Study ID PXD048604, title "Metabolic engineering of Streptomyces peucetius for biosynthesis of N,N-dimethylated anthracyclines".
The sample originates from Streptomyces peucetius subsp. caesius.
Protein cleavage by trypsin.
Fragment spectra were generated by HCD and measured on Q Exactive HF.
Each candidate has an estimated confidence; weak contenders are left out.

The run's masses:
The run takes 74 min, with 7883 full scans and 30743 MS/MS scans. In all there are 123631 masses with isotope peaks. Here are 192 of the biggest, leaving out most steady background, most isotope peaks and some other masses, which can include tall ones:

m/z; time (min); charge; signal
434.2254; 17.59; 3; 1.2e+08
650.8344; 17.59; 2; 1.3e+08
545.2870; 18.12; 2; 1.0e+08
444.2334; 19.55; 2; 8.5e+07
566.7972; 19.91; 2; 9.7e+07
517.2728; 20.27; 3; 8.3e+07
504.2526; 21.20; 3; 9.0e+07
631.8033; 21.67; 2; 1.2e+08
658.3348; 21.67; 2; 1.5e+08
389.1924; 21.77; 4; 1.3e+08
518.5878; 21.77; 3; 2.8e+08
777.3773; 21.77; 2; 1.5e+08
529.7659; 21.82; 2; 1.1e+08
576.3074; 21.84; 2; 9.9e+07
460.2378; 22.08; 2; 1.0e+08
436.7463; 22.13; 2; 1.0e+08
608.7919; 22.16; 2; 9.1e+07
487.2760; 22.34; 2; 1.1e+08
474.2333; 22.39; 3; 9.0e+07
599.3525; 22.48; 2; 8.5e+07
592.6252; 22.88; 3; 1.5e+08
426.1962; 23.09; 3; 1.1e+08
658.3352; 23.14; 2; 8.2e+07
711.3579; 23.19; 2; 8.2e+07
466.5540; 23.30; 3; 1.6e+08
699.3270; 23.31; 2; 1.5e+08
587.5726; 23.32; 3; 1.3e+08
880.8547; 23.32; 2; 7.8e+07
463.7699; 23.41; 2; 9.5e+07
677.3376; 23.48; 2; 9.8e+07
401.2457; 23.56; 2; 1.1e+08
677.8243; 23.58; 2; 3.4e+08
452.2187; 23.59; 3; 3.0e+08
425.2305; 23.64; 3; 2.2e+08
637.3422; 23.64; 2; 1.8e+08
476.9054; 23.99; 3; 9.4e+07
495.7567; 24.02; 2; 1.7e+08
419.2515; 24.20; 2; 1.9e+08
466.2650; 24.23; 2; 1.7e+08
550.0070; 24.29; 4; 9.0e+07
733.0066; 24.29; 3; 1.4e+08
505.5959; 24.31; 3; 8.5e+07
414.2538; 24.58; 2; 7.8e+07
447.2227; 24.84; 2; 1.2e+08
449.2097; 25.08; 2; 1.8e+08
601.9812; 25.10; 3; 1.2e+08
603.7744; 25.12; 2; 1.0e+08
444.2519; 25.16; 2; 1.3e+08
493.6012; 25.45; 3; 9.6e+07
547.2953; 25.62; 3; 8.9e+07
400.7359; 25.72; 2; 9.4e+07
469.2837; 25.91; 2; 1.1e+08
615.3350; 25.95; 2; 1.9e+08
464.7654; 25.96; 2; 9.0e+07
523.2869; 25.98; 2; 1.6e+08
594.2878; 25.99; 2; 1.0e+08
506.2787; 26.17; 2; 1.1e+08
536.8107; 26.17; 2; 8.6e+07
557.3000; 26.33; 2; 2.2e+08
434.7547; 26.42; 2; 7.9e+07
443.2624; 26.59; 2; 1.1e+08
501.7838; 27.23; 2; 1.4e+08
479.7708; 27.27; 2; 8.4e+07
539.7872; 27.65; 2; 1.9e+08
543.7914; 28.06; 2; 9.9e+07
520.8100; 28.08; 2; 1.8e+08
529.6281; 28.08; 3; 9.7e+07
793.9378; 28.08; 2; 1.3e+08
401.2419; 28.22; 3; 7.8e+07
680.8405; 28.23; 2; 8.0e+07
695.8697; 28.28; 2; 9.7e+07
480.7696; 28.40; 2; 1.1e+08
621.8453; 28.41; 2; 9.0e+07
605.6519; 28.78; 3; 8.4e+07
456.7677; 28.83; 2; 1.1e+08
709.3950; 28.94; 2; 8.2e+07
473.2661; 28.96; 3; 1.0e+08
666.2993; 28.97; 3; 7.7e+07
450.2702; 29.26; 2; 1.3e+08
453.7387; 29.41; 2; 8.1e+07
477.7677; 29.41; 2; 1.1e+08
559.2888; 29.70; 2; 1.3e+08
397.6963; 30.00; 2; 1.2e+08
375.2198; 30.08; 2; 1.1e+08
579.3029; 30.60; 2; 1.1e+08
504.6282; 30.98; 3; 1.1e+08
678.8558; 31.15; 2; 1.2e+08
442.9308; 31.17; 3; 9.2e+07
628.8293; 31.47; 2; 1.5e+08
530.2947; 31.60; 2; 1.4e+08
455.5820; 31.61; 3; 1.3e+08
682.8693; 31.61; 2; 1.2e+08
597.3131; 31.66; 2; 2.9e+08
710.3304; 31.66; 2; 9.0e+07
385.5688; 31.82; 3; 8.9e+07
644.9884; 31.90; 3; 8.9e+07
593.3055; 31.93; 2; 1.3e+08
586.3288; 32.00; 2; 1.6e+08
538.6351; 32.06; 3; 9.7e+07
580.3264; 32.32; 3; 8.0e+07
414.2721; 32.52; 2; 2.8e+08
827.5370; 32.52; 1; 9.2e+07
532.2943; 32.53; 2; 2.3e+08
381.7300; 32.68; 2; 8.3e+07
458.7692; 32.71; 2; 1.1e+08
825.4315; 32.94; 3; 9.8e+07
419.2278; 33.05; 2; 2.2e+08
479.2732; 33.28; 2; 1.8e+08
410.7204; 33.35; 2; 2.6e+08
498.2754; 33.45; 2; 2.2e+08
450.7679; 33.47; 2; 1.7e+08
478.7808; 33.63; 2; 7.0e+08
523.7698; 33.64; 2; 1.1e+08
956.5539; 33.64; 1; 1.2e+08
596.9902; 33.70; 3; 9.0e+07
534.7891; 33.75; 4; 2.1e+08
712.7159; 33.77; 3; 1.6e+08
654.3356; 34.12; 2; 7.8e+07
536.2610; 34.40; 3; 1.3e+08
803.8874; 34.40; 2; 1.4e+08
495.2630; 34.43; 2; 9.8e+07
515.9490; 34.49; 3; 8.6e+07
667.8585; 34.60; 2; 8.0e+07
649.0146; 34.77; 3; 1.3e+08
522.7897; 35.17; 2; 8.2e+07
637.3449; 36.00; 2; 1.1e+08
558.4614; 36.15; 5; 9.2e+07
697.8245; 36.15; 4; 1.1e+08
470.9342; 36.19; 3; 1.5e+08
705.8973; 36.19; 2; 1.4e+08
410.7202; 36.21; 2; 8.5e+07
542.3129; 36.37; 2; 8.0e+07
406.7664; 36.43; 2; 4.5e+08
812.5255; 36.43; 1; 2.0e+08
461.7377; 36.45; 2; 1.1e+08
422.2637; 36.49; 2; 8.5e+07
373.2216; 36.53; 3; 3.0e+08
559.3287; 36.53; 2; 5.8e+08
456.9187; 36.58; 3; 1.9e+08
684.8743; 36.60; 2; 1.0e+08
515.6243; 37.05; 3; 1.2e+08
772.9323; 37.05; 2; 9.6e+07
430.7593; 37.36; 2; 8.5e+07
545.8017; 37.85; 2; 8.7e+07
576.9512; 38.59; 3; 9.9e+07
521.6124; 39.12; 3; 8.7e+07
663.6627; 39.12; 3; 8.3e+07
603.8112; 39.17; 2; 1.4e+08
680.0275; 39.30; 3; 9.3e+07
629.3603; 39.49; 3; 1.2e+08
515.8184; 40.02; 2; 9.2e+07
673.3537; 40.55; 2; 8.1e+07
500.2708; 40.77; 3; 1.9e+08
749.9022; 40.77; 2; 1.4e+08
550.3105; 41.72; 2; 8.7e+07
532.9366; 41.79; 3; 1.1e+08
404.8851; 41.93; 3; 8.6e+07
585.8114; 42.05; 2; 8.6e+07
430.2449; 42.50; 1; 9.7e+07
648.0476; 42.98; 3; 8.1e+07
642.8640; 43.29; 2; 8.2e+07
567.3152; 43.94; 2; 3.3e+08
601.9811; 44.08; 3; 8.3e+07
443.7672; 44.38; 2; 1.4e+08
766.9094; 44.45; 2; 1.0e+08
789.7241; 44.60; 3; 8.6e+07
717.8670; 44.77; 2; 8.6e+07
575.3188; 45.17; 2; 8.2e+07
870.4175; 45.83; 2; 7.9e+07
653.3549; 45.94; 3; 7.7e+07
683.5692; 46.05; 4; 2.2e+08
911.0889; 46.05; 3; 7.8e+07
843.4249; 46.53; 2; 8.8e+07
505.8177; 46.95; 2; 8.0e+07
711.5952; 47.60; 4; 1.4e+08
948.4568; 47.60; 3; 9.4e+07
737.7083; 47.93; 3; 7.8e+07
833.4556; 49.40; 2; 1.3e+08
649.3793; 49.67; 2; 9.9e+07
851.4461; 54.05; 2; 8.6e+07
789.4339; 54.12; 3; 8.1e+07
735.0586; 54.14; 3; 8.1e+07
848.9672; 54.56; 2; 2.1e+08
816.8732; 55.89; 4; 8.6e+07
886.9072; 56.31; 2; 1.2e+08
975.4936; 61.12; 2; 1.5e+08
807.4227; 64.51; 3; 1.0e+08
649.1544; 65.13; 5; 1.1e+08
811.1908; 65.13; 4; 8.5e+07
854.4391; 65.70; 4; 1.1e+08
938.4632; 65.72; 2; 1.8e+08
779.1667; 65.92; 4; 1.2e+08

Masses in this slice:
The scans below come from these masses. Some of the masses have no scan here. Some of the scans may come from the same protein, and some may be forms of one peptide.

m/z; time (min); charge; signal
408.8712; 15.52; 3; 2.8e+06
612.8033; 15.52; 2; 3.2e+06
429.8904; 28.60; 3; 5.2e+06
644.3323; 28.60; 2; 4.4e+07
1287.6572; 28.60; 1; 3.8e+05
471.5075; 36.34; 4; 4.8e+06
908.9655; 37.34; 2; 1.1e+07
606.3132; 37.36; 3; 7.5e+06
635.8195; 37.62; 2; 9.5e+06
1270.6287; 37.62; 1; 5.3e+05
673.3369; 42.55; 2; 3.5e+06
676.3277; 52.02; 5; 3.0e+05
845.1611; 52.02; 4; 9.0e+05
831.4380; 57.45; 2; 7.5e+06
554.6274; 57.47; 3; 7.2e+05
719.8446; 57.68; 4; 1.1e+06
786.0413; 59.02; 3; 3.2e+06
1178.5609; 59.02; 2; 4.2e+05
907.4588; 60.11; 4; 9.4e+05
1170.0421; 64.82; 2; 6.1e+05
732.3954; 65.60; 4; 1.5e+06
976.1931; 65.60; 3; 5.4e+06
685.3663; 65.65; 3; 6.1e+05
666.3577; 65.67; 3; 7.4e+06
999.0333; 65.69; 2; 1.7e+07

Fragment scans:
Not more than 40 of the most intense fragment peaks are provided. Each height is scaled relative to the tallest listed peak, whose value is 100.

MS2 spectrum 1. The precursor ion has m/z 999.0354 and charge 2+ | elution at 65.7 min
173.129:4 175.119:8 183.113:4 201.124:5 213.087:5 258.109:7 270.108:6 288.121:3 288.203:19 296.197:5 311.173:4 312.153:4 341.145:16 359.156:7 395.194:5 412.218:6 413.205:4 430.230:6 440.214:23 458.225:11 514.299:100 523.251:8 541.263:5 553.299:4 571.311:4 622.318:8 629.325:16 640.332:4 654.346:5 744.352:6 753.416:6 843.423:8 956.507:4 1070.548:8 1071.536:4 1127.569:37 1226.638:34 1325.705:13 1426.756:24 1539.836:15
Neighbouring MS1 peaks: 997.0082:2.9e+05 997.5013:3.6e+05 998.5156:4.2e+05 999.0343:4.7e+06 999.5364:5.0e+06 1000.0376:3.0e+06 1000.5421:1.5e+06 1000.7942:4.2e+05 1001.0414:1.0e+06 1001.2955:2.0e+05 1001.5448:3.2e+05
Proposed peptide: AGETVITVVGNLVDDPELR
How sure: almost certain
Other possibilities: none
Fragment matches: 514.299 y4+, 1127.569 y10+, 1226.638 y11+, 1426.756 y13+, 440.214 b5-H2O+, 288.203 y2+, 629.325 y5+, 341.145 b4-H2O+, 1539.836 y14+, 1325.705 y12+, 458.225 b5+, 1070.548 y9+, 175.119 y1+, 843.423 y7+, 359.156 b4+, 258.109 b3+, 270.108 internal GET-H2O, 430.230 a5+, 753.416 b8-H2O+, 744.352 y6+, 201.124 internal TV, 654.346 b7-H2O+, 213.087 internal DP, 173.129 internal TV-CO, 553.299 b6-H2O+, 183.113 internal TV-H2O, 956.507 y8+, 571.311 b6+, 288.121 internal GET

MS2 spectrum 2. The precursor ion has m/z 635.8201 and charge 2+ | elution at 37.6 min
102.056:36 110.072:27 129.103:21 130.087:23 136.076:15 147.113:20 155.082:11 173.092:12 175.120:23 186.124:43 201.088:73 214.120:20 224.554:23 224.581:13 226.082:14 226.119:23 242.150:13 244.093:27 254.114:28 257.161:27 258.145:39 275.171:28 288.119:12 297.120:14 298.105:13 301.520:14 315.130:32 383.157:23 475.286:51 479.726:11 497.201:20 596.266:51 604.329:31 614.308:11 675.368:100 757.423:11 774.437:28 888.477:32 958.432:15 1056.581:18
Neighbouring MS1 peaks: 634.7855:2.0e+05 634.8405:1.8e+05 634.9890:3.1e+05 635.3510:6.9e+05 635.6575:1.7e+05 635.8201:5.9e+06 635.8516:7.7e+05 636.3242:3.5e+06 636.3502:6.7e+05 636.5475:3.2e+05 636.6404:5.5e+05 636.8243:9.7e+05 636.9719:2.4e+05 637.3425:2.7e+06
Proposed peptide: (pyro)-QAAENVAESLQK
How sure: almost certain
Other possibilities: none
Fragment matches: 675.368 y6+, 201.088 internal AE, 596.266 b6+, 475.286 y4+, 186.124 internal NV-CO, 258.145 y2-NH3+, 102.056 E immonium, 315.130 internal AEN, 888.477 y8+, 604.329 y5+, 774.437 y7+, 254.114 b3+, 275.171 y2+, 244.093 internal EN, 257.161 y2-H2O+, 226.119 a3+, 383.157 b4+, 130.087 y1-NH3+, 129.103 y1-H2O+, 497.201 b5+, 214.120 internal NV, 147.113 y1+, 297.120 internal AEN-H2O, 226.082 internal EN-H2O, 242.150 internal LQ, 173.092 internal AE-CO, 288.119 internal AES, 155.082 a2+

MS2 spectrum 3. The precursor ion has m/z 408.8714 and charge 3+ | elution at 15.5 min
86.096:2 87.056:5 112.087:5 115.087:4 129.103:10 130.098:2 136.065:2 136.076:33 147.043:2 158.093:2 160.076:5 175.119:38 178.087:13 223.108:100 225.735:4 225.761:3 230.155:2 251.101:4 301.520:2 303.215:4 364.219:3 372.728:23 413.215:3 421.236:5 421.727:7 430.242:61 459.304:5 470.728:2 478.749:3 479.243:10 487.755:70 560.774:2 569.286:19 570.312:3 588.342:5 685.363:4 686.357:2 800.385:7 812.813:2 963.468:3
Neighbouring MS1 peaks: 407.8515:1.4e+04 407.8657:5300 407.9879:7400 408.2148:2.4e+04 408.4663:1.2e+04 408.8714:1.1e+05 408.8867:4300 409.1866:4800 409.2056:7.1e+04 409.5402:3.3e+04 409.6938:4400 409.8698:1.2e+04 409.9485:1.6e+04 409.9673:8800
Proposed peptide: SYDDREGVKR
How sure: almost certain
Other possibilities: none
Fragment matches: 223.108 a2+, 487.755 y8++, 430.242 y7++, 175.119 y1+, 136.076 Y immonium, 372.728 y6++, 569.286 y9++, 479.243 y8-NH3++, 421.727 y7-NH3++, 421.236 y7-H2O++, 588.342 y5+, 459.304 y4+, 112.087 R-NH3 immonium, 303.215 y2+, 251.101 b2+, 478.749 y8-H2O++, 364.219 y6-NH3++, 560.774 y9-NH3++, 158.093 y1-NH3+, 230.155 y4++

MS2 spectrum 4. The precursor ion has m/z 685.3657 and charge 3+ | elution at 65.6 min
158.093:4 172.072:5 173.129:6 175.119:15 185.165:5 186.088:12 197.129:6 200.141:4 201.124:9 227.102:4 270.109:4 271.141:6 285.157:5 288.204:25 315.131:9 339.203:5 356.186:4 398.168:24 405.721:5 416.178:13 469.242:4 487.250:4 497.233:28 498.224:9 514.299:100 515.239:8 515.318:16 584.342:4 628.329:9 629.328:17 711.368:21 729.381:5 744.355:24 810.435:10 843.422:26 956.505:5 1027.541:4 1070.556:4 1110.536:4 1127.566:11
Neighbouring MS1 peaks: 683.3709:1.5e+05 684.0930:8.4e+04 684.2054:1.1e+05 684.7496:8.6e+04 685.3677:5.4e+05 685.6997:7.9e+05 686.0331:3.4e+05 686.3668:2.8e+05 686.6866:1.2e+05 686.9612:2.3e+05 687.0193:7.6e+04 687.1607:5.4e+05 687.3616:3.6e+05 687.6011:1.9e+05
Against scan 1, the neutral mass is about 57.02 Da heavier. Shared peaks include scan 1's y2+, y4+, y5+, y6+, y7+, y8+, y9+ and y10+. Shifted by that mass: that scan's b3+ to 315.131, b4+ to 416.178, b6+ to 628.329.
Proposed peptide: (cam)-AGETVITVVGNLVDDPELR
How sure: more likely than not
Other possibilities: none
Fragment matches: 514.299 y4+, 497.233 b5-H2O+, 843.422 y7+, 288.204 y2+, 398.168 b4-H2O+, 744.355 y6+, 711.368 b7-H2O+, 629.328 y5+, 175.119 y1+, 416.178 b4+, 186.088 b2+, 1127.566 y10+, 810.435 b8-H2O+, 315.131 b3+, 628.329 b6+, 201.124 internal TV, 173.129 internal TV-CO, 271.141 internal VGN, 956.505 y8+, 172.072 internal GN, 729.381 b7+, 285.157 internal GNL, 158.093 a2+, 1070.556 y9+, 1027.541 parent++, 1110.536 y10-NH3+, 227.102 internal PE

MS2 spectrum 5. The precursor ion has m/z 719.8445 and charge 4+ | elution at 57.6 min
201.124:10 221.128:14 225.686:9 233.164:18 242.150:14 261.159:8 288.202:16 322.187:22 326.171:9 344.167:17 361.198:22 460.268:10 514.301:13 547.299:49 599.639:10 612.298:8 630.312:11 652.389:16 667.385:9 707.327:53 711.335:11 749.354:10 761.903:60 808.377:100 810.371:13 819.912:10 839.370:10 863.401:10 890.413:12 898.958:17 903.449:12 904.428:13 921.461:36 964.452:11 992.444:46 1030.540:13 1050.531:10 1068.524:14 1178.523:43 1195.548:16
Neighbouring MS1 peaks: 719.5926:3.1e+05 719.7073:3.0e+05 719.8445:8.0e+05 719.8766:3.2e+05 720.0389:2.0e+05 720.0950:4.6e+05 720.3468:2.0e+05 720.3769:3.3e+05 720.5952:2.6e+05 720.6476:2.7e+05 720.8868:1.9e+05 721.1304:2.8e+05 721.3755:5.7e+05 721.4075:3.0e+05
Proposed peptide: TFDRQTNEWKDGESLFLTC(cam)SVWR with an M+1 precursor
How sure: almost certain
Other possibilities: none
Fragment matches: 808.377 y6+, 707.327 y5+, 547.299 y4+, 992.444 b8+, 1178.523 b9+, 921.461 y7+, 361.198 y2+, 233.164 internal LF-CO, 1068.524 y8+, 221.128 a2+, 903.449 y7-H2O+, 964.452 a8+, 460.268 y3+, 749.354 b6+, 863.401 b7+, 201.124 internal SL, 261.159 internal LF

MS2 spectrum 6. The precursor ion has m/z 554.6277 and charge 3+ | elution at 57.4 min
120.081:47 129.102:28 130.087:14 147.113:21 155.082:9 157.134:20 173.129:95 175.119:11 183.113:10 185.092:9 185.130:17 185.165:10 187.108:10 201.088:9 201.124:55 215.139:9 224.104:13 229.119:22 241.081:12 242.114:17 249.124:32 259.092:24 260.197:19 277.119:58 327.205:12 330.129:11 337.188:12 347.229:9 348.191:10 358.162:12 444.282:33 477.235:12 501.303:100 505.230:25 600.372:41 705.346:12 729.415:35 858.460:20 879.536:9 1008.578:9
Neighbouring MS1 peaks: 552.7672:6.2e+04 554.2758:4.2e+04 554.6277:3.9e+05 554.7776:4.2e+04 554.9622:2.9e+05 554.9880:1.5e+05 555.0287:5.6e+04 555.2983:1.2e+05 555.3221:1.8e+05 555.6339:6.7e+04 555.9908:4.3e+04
Proposed peptide: TVFELDVEEVGPSLK
How sure: almost certain
Other possibilities: none
Fragment matches: 501.303 y5+, 173.129 a2+, 277.119 internal FE, 201.124 b2+, 120.081 F immonium, 600.372 y6+, 729.415 y7+, 444.282 y4+, 249.124 internal FE-CO, 129.102 y1-H2O+, 505.230 internal FELD, 259.092 internal EE, 229.119 internal LD, 147.113 y1+, 858.460 y8+, 260.197 y2+, 242.114 internal GPS, 130.087 y1-NH3+, 224.104 internal GPS-H2O, 705.346 b6+, 241.081 internal EE-H2O, 358.162 internal ELD, 477.235 b4+, 348.191 b3+, 183.113 b2-H2O+, 155.082 internal GP, 347.229 y3+, 185.092 internal PS

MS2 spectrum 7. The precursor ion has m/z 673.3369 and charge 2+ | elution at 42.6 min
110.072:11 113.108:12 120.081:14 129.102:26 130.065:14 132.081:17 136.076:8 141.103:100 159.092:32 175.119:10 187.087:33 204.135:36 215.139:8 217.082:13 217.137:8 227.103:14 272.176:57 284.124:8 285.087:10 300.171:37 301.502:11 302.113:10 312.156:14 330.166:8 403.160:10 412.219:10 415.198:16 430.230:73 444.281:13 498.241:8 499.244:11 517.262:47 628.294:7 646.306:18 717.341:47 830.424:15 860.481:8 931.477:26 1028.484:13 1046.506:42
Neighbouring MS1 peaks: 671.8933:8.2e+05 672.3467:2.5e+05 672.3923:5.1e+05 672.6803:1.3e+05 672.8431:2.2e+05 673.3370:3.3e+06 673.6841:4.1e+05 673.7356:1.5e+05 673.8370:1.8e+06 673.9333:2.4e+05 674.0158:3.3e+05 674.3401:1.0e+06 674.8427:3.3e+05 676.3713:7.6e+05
Proposed peptide: LWDTLAESPEGK
How sure: almost certain
Other possibilities: none
Fragment matches: 430.230 y4+, 272.176 a2+, 517.262 y5+, 717.341 y7+, 1046.506 y10+, 300.171 b2+, 204.135 y2+, 159.092 W immonium, 129.102 y1-H2O+, 931.477 y9+, 646.306 y6+, 415.198 b3+, 830.424 y8+, 312.156 internal DTL-H2O, 227.103 internal PE, 1028.484 y10-H2O+, 217.082 internal DT, 403.160 internal WDT, 302.113 internal WD, 412.219 y4-H2O+, 498.241 b4-H2O+, 284.124 internal PEG, 215.139 internal TL, 330.166 internal DTL, 628.294 y6-H2O+

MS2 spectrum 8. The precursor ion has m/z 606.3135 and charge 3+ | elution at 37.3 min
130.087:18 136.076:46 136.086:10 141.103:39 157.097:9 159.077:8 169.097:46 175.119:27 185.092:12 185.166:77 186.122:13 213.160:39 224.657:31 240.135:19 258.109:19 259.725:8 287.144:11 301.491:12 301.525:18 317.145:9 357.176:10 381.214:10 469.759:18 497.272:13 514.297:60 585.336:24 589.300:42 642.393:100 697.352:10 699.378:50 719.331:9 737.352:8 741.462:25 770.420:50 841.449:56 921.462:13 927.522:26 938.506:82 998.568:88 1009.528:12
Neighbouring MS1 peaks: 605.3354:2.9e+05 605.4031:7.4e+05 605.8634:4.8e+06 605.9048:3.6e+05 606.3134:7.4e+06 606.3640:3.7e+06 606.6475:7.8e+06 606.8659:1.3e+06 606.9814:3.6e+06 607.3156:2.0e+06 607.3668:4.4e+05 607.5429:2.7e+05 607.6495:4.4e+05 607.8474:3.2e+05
Proposed peptide: TTNVSAYAAPAANAPLER
How sure: almost certain
Other possibilities: none
Fragment matches: 938.506 y9+, 514.297 y4+, 841.449 y8+, 770.420 y7+, 699.378 y6+, 136.076 Y immonium, 169.097 internal AP, 141.103 internal AP-CO, 175.119 y1+, 585.336 y5+, 240.135 internal AAP, 469.759 y9++, 497.272 y4-NH3+, 185.092 b2-H2O+, 1009.528 y10+, 317.145 b3+, 719.331 b7-H2O+, 159.077 internal SA, 737.352 b7+
Probable second peptide in the scan: IVAGEVPATVVR/2 at m/z 605.86, with 213.160 b2+, 642.393 y6+, 741.462 y7+, 927.522 y9+, 998.568 y10+

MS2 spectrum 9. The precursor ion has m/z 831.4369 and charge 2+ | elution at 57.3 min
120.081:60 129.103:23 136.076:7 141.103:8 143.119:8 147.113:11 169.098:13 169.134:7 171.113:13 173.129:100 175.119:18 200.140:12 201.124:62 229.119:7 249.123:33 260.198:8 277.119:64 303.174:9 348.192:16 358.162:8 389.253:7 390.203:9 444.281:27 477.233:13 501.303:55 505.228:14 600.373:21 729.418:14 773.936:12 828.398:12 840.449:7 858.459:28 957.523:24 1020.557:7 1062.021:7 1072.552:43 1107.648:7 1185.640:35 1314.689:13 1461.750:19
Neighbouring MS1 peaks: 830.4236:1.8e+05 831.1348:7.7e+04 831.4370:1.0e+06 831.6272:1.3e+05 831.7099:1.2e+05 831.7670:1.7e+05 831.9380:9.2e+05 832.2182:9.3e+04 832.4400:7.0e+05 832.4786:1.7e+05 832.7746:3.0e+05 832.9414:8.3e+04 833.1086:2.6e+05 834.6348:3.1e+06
Same neutral mass as scan 6, in a different charge state and at about the same time. Shared peaks include scan 6's b4+, y1+, y2+, y4+, y5+, y6+, y7+ and y8+.
Proposed peptide: TVFELDVEEVGPSLK
How sure: almost certain
Other possibilities: none
Fragment matches: 173.129 a2+, 277.119 internal FE, 201.124 b2+, 120.081 F immonium, 501.303 y5+, 1072.552 y10+, 1185.640 y11+, 249.123 internal FE-CO, 858.459 y8+, 444.281 y4+, 957.523 y9+, 129.103 y1-H2O+, 600.373 y6+, 1461.750 y13+, 348.192 b3+, 505.228 internal FELD, 729.418 y7+, 1314.689 y12+, 477.233 b4+, 147.113 y1+, 390.203 internal FEL, 260.198 y2+, 358.162 internal ELD, 229.119 internal LD, 840.449 y8-H2O+

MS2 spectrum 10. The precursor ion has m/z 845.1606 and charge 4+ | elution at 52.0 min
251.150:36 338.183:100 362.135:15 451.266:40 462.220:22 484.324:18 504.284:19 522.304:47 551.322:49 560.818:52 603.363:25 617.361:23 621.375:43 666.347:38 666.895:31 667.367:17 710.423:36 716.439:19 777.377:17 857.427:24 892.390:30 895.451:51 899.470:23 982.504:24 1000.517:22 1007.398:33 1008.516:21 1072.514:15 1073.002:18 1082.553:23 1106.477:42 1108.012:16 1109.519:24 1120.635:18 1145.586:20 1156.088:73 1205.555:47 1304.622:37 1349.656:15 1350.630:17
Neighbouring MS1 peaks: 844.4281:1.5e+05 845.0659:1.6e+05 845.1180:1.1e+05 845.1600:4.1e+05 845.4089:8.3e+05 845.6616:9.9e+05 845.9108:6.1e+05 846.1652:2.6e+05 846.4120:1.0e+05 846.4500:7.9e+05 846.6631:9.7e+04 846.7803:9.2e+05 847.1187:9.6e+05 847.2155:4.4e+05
Proposed peptide: TVHLAVYDTYADWETGHTTAHLTQN(deam)GFTVK
How sure: almost certain
Other possibilities: none
Fragment matches: 338.183 b3+, 895.451 y8+, 551.322 y5+, 522.304 b5+, 621.375 b6+, 451.266 b4+, 666.347 y6+, 251.150 internal HL, 603.363 b6-H2O+, 982.504 b9-H2O+, 857.427 y16++, 899.470 b8+, 1000.517 b9+, 1008.516 y9+, 1145.586 y10+, 504.284 b5-H2O+, 777.377 y7-NH3+, 1108.012 y20++, 1072.514 y19++, 1349.656 b12+

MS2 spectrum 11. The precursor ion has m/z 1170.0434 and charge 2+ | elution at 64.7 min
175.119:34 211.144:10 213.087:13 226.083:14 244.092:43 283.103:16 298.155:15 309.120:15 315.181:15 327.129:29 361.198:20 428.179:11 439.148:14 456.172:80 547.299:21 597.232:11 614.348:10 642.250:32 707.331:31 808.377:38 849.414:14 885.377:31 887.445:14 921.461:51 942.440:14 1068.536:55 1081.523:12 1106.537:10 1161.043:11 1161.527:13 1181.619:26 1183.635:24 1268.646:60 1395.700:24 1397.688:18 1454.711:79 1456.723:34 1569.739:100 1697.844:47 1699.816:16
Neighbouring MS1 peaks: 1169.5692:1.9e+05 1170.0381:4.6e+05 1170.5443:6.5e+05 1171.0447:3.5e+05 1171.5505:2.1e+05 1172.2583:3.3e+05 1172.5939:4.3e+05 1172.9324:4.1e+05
Proposed peptide: (pyro)-QTNEWKDGESLFLTC(cam)SVWR
How sure: almost certain
Other possibilities: none
Fragment matches: 1569.739 y13+, 456.172 b4+, 1454.711 y12+, 1268.646 y10+, 1068.536 y8+, 921.461 y7+, 1697.844 y14+, 244.092 internal NE, 808.377 y6+, 175.119 y1+, 642.250 b5+, 707.331 y5+, 885.377 b7+, 327.129 b3+, 1181.619 y9+, 547.299 y4+, 361.198 y2+, 1397.688 y11+, 315.181 internal WK, 309.120 b3-H2O+, 226.083 internal NE-H2O, 439.148 b4-NH3+, 849.414 y14++, 1161.527 parent-NH3++, 213.087 b2+, 428.179 a4+, 1161.043 parent-H2O++

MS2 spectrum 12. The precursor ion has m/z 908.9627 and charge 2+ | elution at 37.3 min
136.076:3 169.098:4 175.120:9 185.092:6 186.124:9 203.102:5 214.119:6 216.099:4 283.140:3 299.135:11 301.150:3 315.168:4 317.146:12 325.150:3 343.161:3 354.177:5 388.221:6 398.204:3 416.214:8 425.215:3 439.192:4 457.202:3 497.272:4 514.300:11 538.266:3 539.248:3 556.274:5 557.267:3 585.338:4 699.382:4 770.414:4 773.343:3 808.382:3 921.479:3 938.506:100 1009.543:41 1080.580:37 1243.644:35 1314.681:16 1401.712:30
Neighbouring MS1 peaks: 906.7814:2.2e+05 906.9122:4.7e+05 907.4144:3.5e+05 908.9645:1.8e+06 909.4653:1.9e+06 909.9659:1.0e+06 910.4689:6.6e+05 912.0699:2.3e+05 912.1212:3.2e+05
The same neutral mass as scan 8, in a different charge state and at about the same time. The peaks in common include that scan's b3+, y1+, y4+, y5+, y6+, y7+, y9+ and y10+.
Proposed peptide: TTNVSAYAAPAANAPLER
How sure: almost certain
Other possibilities: none
Fragment matches: 938.506 y9+, 1009.543 y10+, 1080.580 y11+, 1243.644 y12+, 1401.712 y14+, 1314.681 y13+, 317.146 b3+, 514.300 y4+, 299.135 b3-H2O+, 186.124 internal NV-CO, 175.120 y1+, 416.214 b4+, 185.092 b2-H2O+, 388.221 a4+, 214.119 internal NV, 203.102 b2+, 556.274 b6-H2O+, 354.177 internal PAAN, 699.382 y6+, 585.338 y5+, 497.272 y4-NH3+, 216.099 internal TN, 770.414 y7+, 169.098 internal AP, 315.168 internal TNV, 398.204 b4-H2O+, 283.140 internal NAP, 425.215 internal PAANA, 136.076 Y immonium, 921.479 y9-NH3+, 301.150 internal NVS, 808.382 b8+

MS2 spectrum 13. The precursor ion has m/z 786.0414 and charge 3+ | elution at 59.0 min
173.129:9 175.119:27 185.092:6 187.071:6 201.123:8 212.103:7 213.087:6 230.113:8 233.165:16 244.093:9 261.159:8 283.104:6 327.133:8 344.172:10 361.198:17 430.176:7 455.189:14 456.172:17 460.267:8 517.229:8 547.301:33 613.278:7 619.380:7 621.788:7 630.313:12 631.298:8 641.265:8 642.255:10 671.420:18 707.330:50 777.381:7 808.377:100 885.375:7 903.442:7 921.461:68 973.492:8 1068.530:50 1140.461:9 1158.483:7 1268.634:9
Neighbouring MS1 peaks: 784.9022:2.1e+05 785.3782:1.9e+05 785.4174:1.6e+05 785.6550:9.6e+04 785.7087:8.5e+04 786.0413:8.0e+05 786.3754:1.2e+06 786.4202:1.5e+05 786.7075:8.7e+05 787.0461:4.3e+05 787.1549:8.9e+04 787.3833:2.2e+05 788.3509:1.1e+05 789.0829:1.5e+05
Compared with scan 11, the neutral mass is about 17.03 Da heavier. The peaks in common include scan 11's y1+, y2+, y4+, y5+, y6+, y7+, y8+ and y10+. Shifted by that mass: that scan's b2+ to 230.113.
Proposed peptide: QTNEWKDGESLFLTC(cam)SVWR
How sure: almost certain
Other possibilities: none
Fragment matches: 808.377 y6+, 921.461 y7+, 1068.530 y8+, 707.330 y5+, 547.301 y4+, 175.119 y1+, 361.198 y2+, 456.172 b4-NH3+, 233.165 internal LF-CO, 455.189 b4-H2O+, 344.172 y2-NH3+, 642.255 b5-NH3+, 1268.634 y10+, 244.093 internal NE, 173.129 internal SL-CO, 230.113 b2+, 460.267 y3+, 201.123 internal SL, 641.265 b5-H2O+, 327.133 b3-NH3+, 261.159 internal LF, 903.442 y7-H2O+, 212.103 b2-H2O+, 885.375 b7-NH3+, 187.071 internal GE, 213.087 b2-NH3+

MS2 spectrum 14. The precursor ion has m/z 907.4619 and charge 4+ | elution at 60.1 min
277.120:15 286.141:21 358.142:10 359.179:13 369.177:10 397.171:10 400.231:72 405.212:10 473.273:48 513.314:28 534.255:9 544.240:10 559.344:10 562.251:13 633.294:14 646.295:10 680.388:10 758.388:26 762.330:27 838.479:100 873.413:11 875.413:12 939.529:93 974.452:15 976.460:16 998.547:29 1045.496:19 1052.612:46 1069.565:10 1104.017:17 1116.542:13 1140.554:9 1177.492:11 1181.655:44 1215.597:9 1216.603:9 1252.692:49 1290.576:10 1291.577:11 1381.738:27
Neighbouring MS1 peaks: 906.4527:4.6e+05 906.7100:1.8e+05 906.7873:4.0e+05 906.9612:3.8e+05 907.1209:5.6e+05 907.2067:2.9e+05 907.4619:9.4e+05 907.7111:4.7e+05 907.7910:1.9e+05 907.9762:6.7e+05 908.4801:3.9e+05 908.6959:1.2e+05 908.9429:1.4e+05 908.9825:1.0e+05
Proposed peptide: DKGVIKVGSDIAYAPMEFMDESNKPAGVDIDIAK with an M+3 precursor
How sure: about even
Other possibilities: none
Fragment matches: 998.547 y10+, 1104.017 y20++, 559.344 y5+, 1140.554 b21-NH3++

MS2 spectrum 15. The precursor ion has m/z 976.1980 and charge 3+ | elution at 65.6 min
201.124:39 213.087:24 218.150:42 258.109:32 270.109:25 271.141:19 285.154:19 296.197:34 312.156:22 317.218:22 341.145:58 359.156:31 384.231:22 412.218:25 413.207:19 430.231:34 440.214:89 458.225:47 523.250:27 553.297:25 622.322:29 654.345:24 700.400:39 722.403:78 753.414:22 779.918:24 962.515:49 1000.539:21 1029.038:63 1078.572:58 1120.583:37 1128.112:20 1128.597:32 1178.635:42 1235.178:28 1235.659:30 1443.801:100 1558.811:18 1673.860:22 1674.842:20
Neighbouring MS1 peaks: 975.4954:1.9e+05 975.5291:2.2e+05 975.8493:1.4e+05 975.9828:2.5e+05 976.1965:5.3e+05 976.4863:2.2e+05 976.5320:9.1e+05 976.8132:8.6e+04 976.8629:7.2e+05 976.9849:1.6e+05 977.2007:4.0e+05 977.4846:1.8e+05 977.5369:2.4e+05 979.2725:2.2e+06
Against scan 1, the neutral mass is about 929.52 Da heavier. Shared peaks include scan 1's b3+, b4+ and b5+. Shifted by that mass: scan 1's y4+ to 1443.801 (y14+ here), y5+ to 1558.811 (y15+ here), y6+ to 1673.860 (y16+ here).
Proposed peptide: AGETVITVVGNLVDDPELRFTPSGAAVAK
How sure: highly likely
Other possibilities: none
Fragment matches: 1443.801 y14+, 440.214 b5-H2O+, 722.403 y14++, 1029.038 y20++, 341.145 b4-H2O+, 1078.572 y21++, 458.225 b5+, 218.150 y2+, 1178.635 y23++, 700.400 y8+, 201.124 y2-NH3+, 430.231 a5+, 258.109 b3+, 359.156 b4+, 1235.178 y24++, 553.297 b6-H2O+, 213.087 internal DP, 779.918 y15++, 654.345 b7-H2O+, 1673.860 y16+, 317.218 y3+, 753.414 b8-H2O+, 1000.539 y19++, 1128.112 y22++, 271.141 internal VGN, 285.154 internal GNL, 1558.811 y15+

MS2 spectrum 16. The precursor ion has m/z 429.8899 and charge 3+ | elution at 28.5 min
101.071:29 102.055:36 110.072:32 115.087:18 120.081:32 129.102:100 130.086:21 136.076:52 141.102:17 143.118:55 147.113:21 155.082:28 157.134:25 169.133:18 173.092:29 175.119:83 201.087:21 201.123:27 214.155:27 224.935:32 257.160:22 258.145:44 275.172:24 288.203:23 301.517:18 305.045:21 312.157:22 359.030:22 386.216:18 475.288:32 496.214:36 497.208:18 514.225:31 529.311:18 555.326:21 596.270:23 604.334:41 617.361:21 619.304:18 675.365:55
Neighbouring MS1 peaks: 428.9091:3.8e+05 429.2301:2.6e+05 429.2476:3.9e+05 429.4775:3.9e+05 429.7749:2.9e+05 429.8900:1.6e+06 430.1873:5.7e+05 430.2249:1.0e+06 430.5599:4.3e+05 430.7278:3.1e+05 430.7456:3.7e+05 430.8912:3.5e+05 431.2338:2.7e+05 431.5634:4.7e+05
Relative to scan 2, the neutral mass is about 17.02 Da heavier. The peaks in common include that scan's y1+, y2+, y4+, y5+ and y6+. Moved by the same mass: scan 2's b5+ to 514.225.
Proposed peptide: QAAENVAESLQK
How sure: almost certain
Other possibilities: none
Fragment matches: 129.102 y1-H2O+, 675.365 y6+, 258.145 y2-NH3+, 604.334 y5+, 496.214 b5-H2O+, 102.055 E immonium, 475.288 y4+, 514.225 b5+, 101.071 a1+, 275.172 y2+, 596.270 b6-NH3+, 257.160 y2-H2O+, 130.086 y1-NH3+, 147.113 y1+

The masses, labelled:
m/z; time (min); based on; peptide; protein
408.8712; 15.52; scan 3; SYDDREGVKR; Single-stranded DNA-binding protein (A0ABY6I8T7)
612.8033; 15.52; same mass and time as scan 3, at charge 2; SYDDREGVKR; Single-stranded DNA-binding protein (A0ABY6I8T7)
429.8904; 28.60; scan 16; QAAENVAESLQK; Single-stranded DNA-binding protein (A0ABY6I8T7)
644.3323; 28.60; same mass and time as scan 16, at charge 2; QAAENVAESLQK; Single-stranded DNA-binding protein (A0ABY6I8T7)
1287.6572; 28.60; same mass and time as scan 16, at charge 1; QAAENVAESLQK; Single-stranded DNA-binding protein (A0ABY6I8T7)
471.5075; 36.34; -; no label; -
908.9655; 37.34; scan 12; TTNVSAYAAPAANAPLER; -
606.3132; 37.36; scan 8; TTNVSAYAAPAANAPLER; -
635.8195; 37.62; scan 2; (pyro)-QAAENVAESLQK; Single-stranded DNA-binding protein (A0ABY6I8T7)
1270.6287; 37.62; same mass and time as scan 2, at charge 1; (pyro)-QAAENVAESLQK; Single-stranded DNA-binding protein (A0ABY6I8T7)
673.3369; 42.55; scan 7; LWDTLAESPEGK; -
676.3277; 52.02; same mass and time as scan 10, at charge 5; TVHLAVYDTYADWETGHTTAHLTQN(deam)GFTVK; -
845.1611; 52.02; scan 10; TVHLAVYDTYADWETGHTTAHLTQN(deam)GFTVK; -
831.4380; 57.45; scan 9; TVFELDVEEVGPSLK; Single-stranded DNA-binding protein (A0ABY6I8T7)
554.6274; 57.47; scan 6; TVFELDVEEVGPSLK; Single-stranded DNA-binding protein (A0ABY6I8T7)
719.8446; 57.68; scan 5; TFDRQTNEWKDGESLFLTC(cam)SVWR with an M+1 precursor; Single-stranded DNA-binding protein (A0ABY6I8T7)
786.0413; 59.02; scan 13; QTNEWKDGESLFLTC(cam)SVWR; Single-stranded DNA-binding protein (A0ABY6I8T7)
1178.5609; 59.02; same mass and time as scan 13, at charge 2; QTNEWKDGESLFLTC(cam)SVWR; Single-stranded DNA-binding protein (A0ABY6I8T7)
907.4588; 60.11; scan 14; DKGVIKVGSDIAYAPMEFMDESNKPAGVDIDIAK with an M+3 precursor (uncertain); -
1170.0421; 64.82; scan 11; (pyro)-QTNEWKDGESLFLTC(cam)SVWR; Single-stranded DNA-binding protein (A0ABY6I8T7)
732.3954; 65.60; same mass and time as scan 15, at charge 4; AGETVITVVGNLVDDPELRFTPSGAAVAK; Single-stranded DNA-binding protein (A0ABY6I8T7)
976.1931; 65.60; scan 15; AGETVITVVGNLVDDPELRFTPSGAAVAK; Single-stranded DNA-binding protein (A0ABY6I8T7)
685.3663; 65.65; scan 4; (cam)-AGETVITVVGNLVDDPELR (uncertain); Single-stranded DNA-binding protein (A0ABY6I8T7), if the peptide is right
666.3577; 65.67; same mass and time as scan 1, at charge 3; AGETVITVVGNLVDDPELR; Single-stranded DNA-binding protein (A0ABY6I8T7)
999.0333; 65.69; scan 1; AGETVITVVGNLVDDPELR; Single-stranded DNA-binding protein (A0ABY6I8T7)

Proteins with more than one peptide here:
- Scans 1, 2, 3, 5, 6, 9, 11, 13, 15 and 16: 7 peptides of Single-stranded DNA-binding protein (OGH68_18500, A0ABY6I8T7). These scans cover residues 2-30, 39-73 and 87-111 of its 193 residues. Scan 4 may belong here too.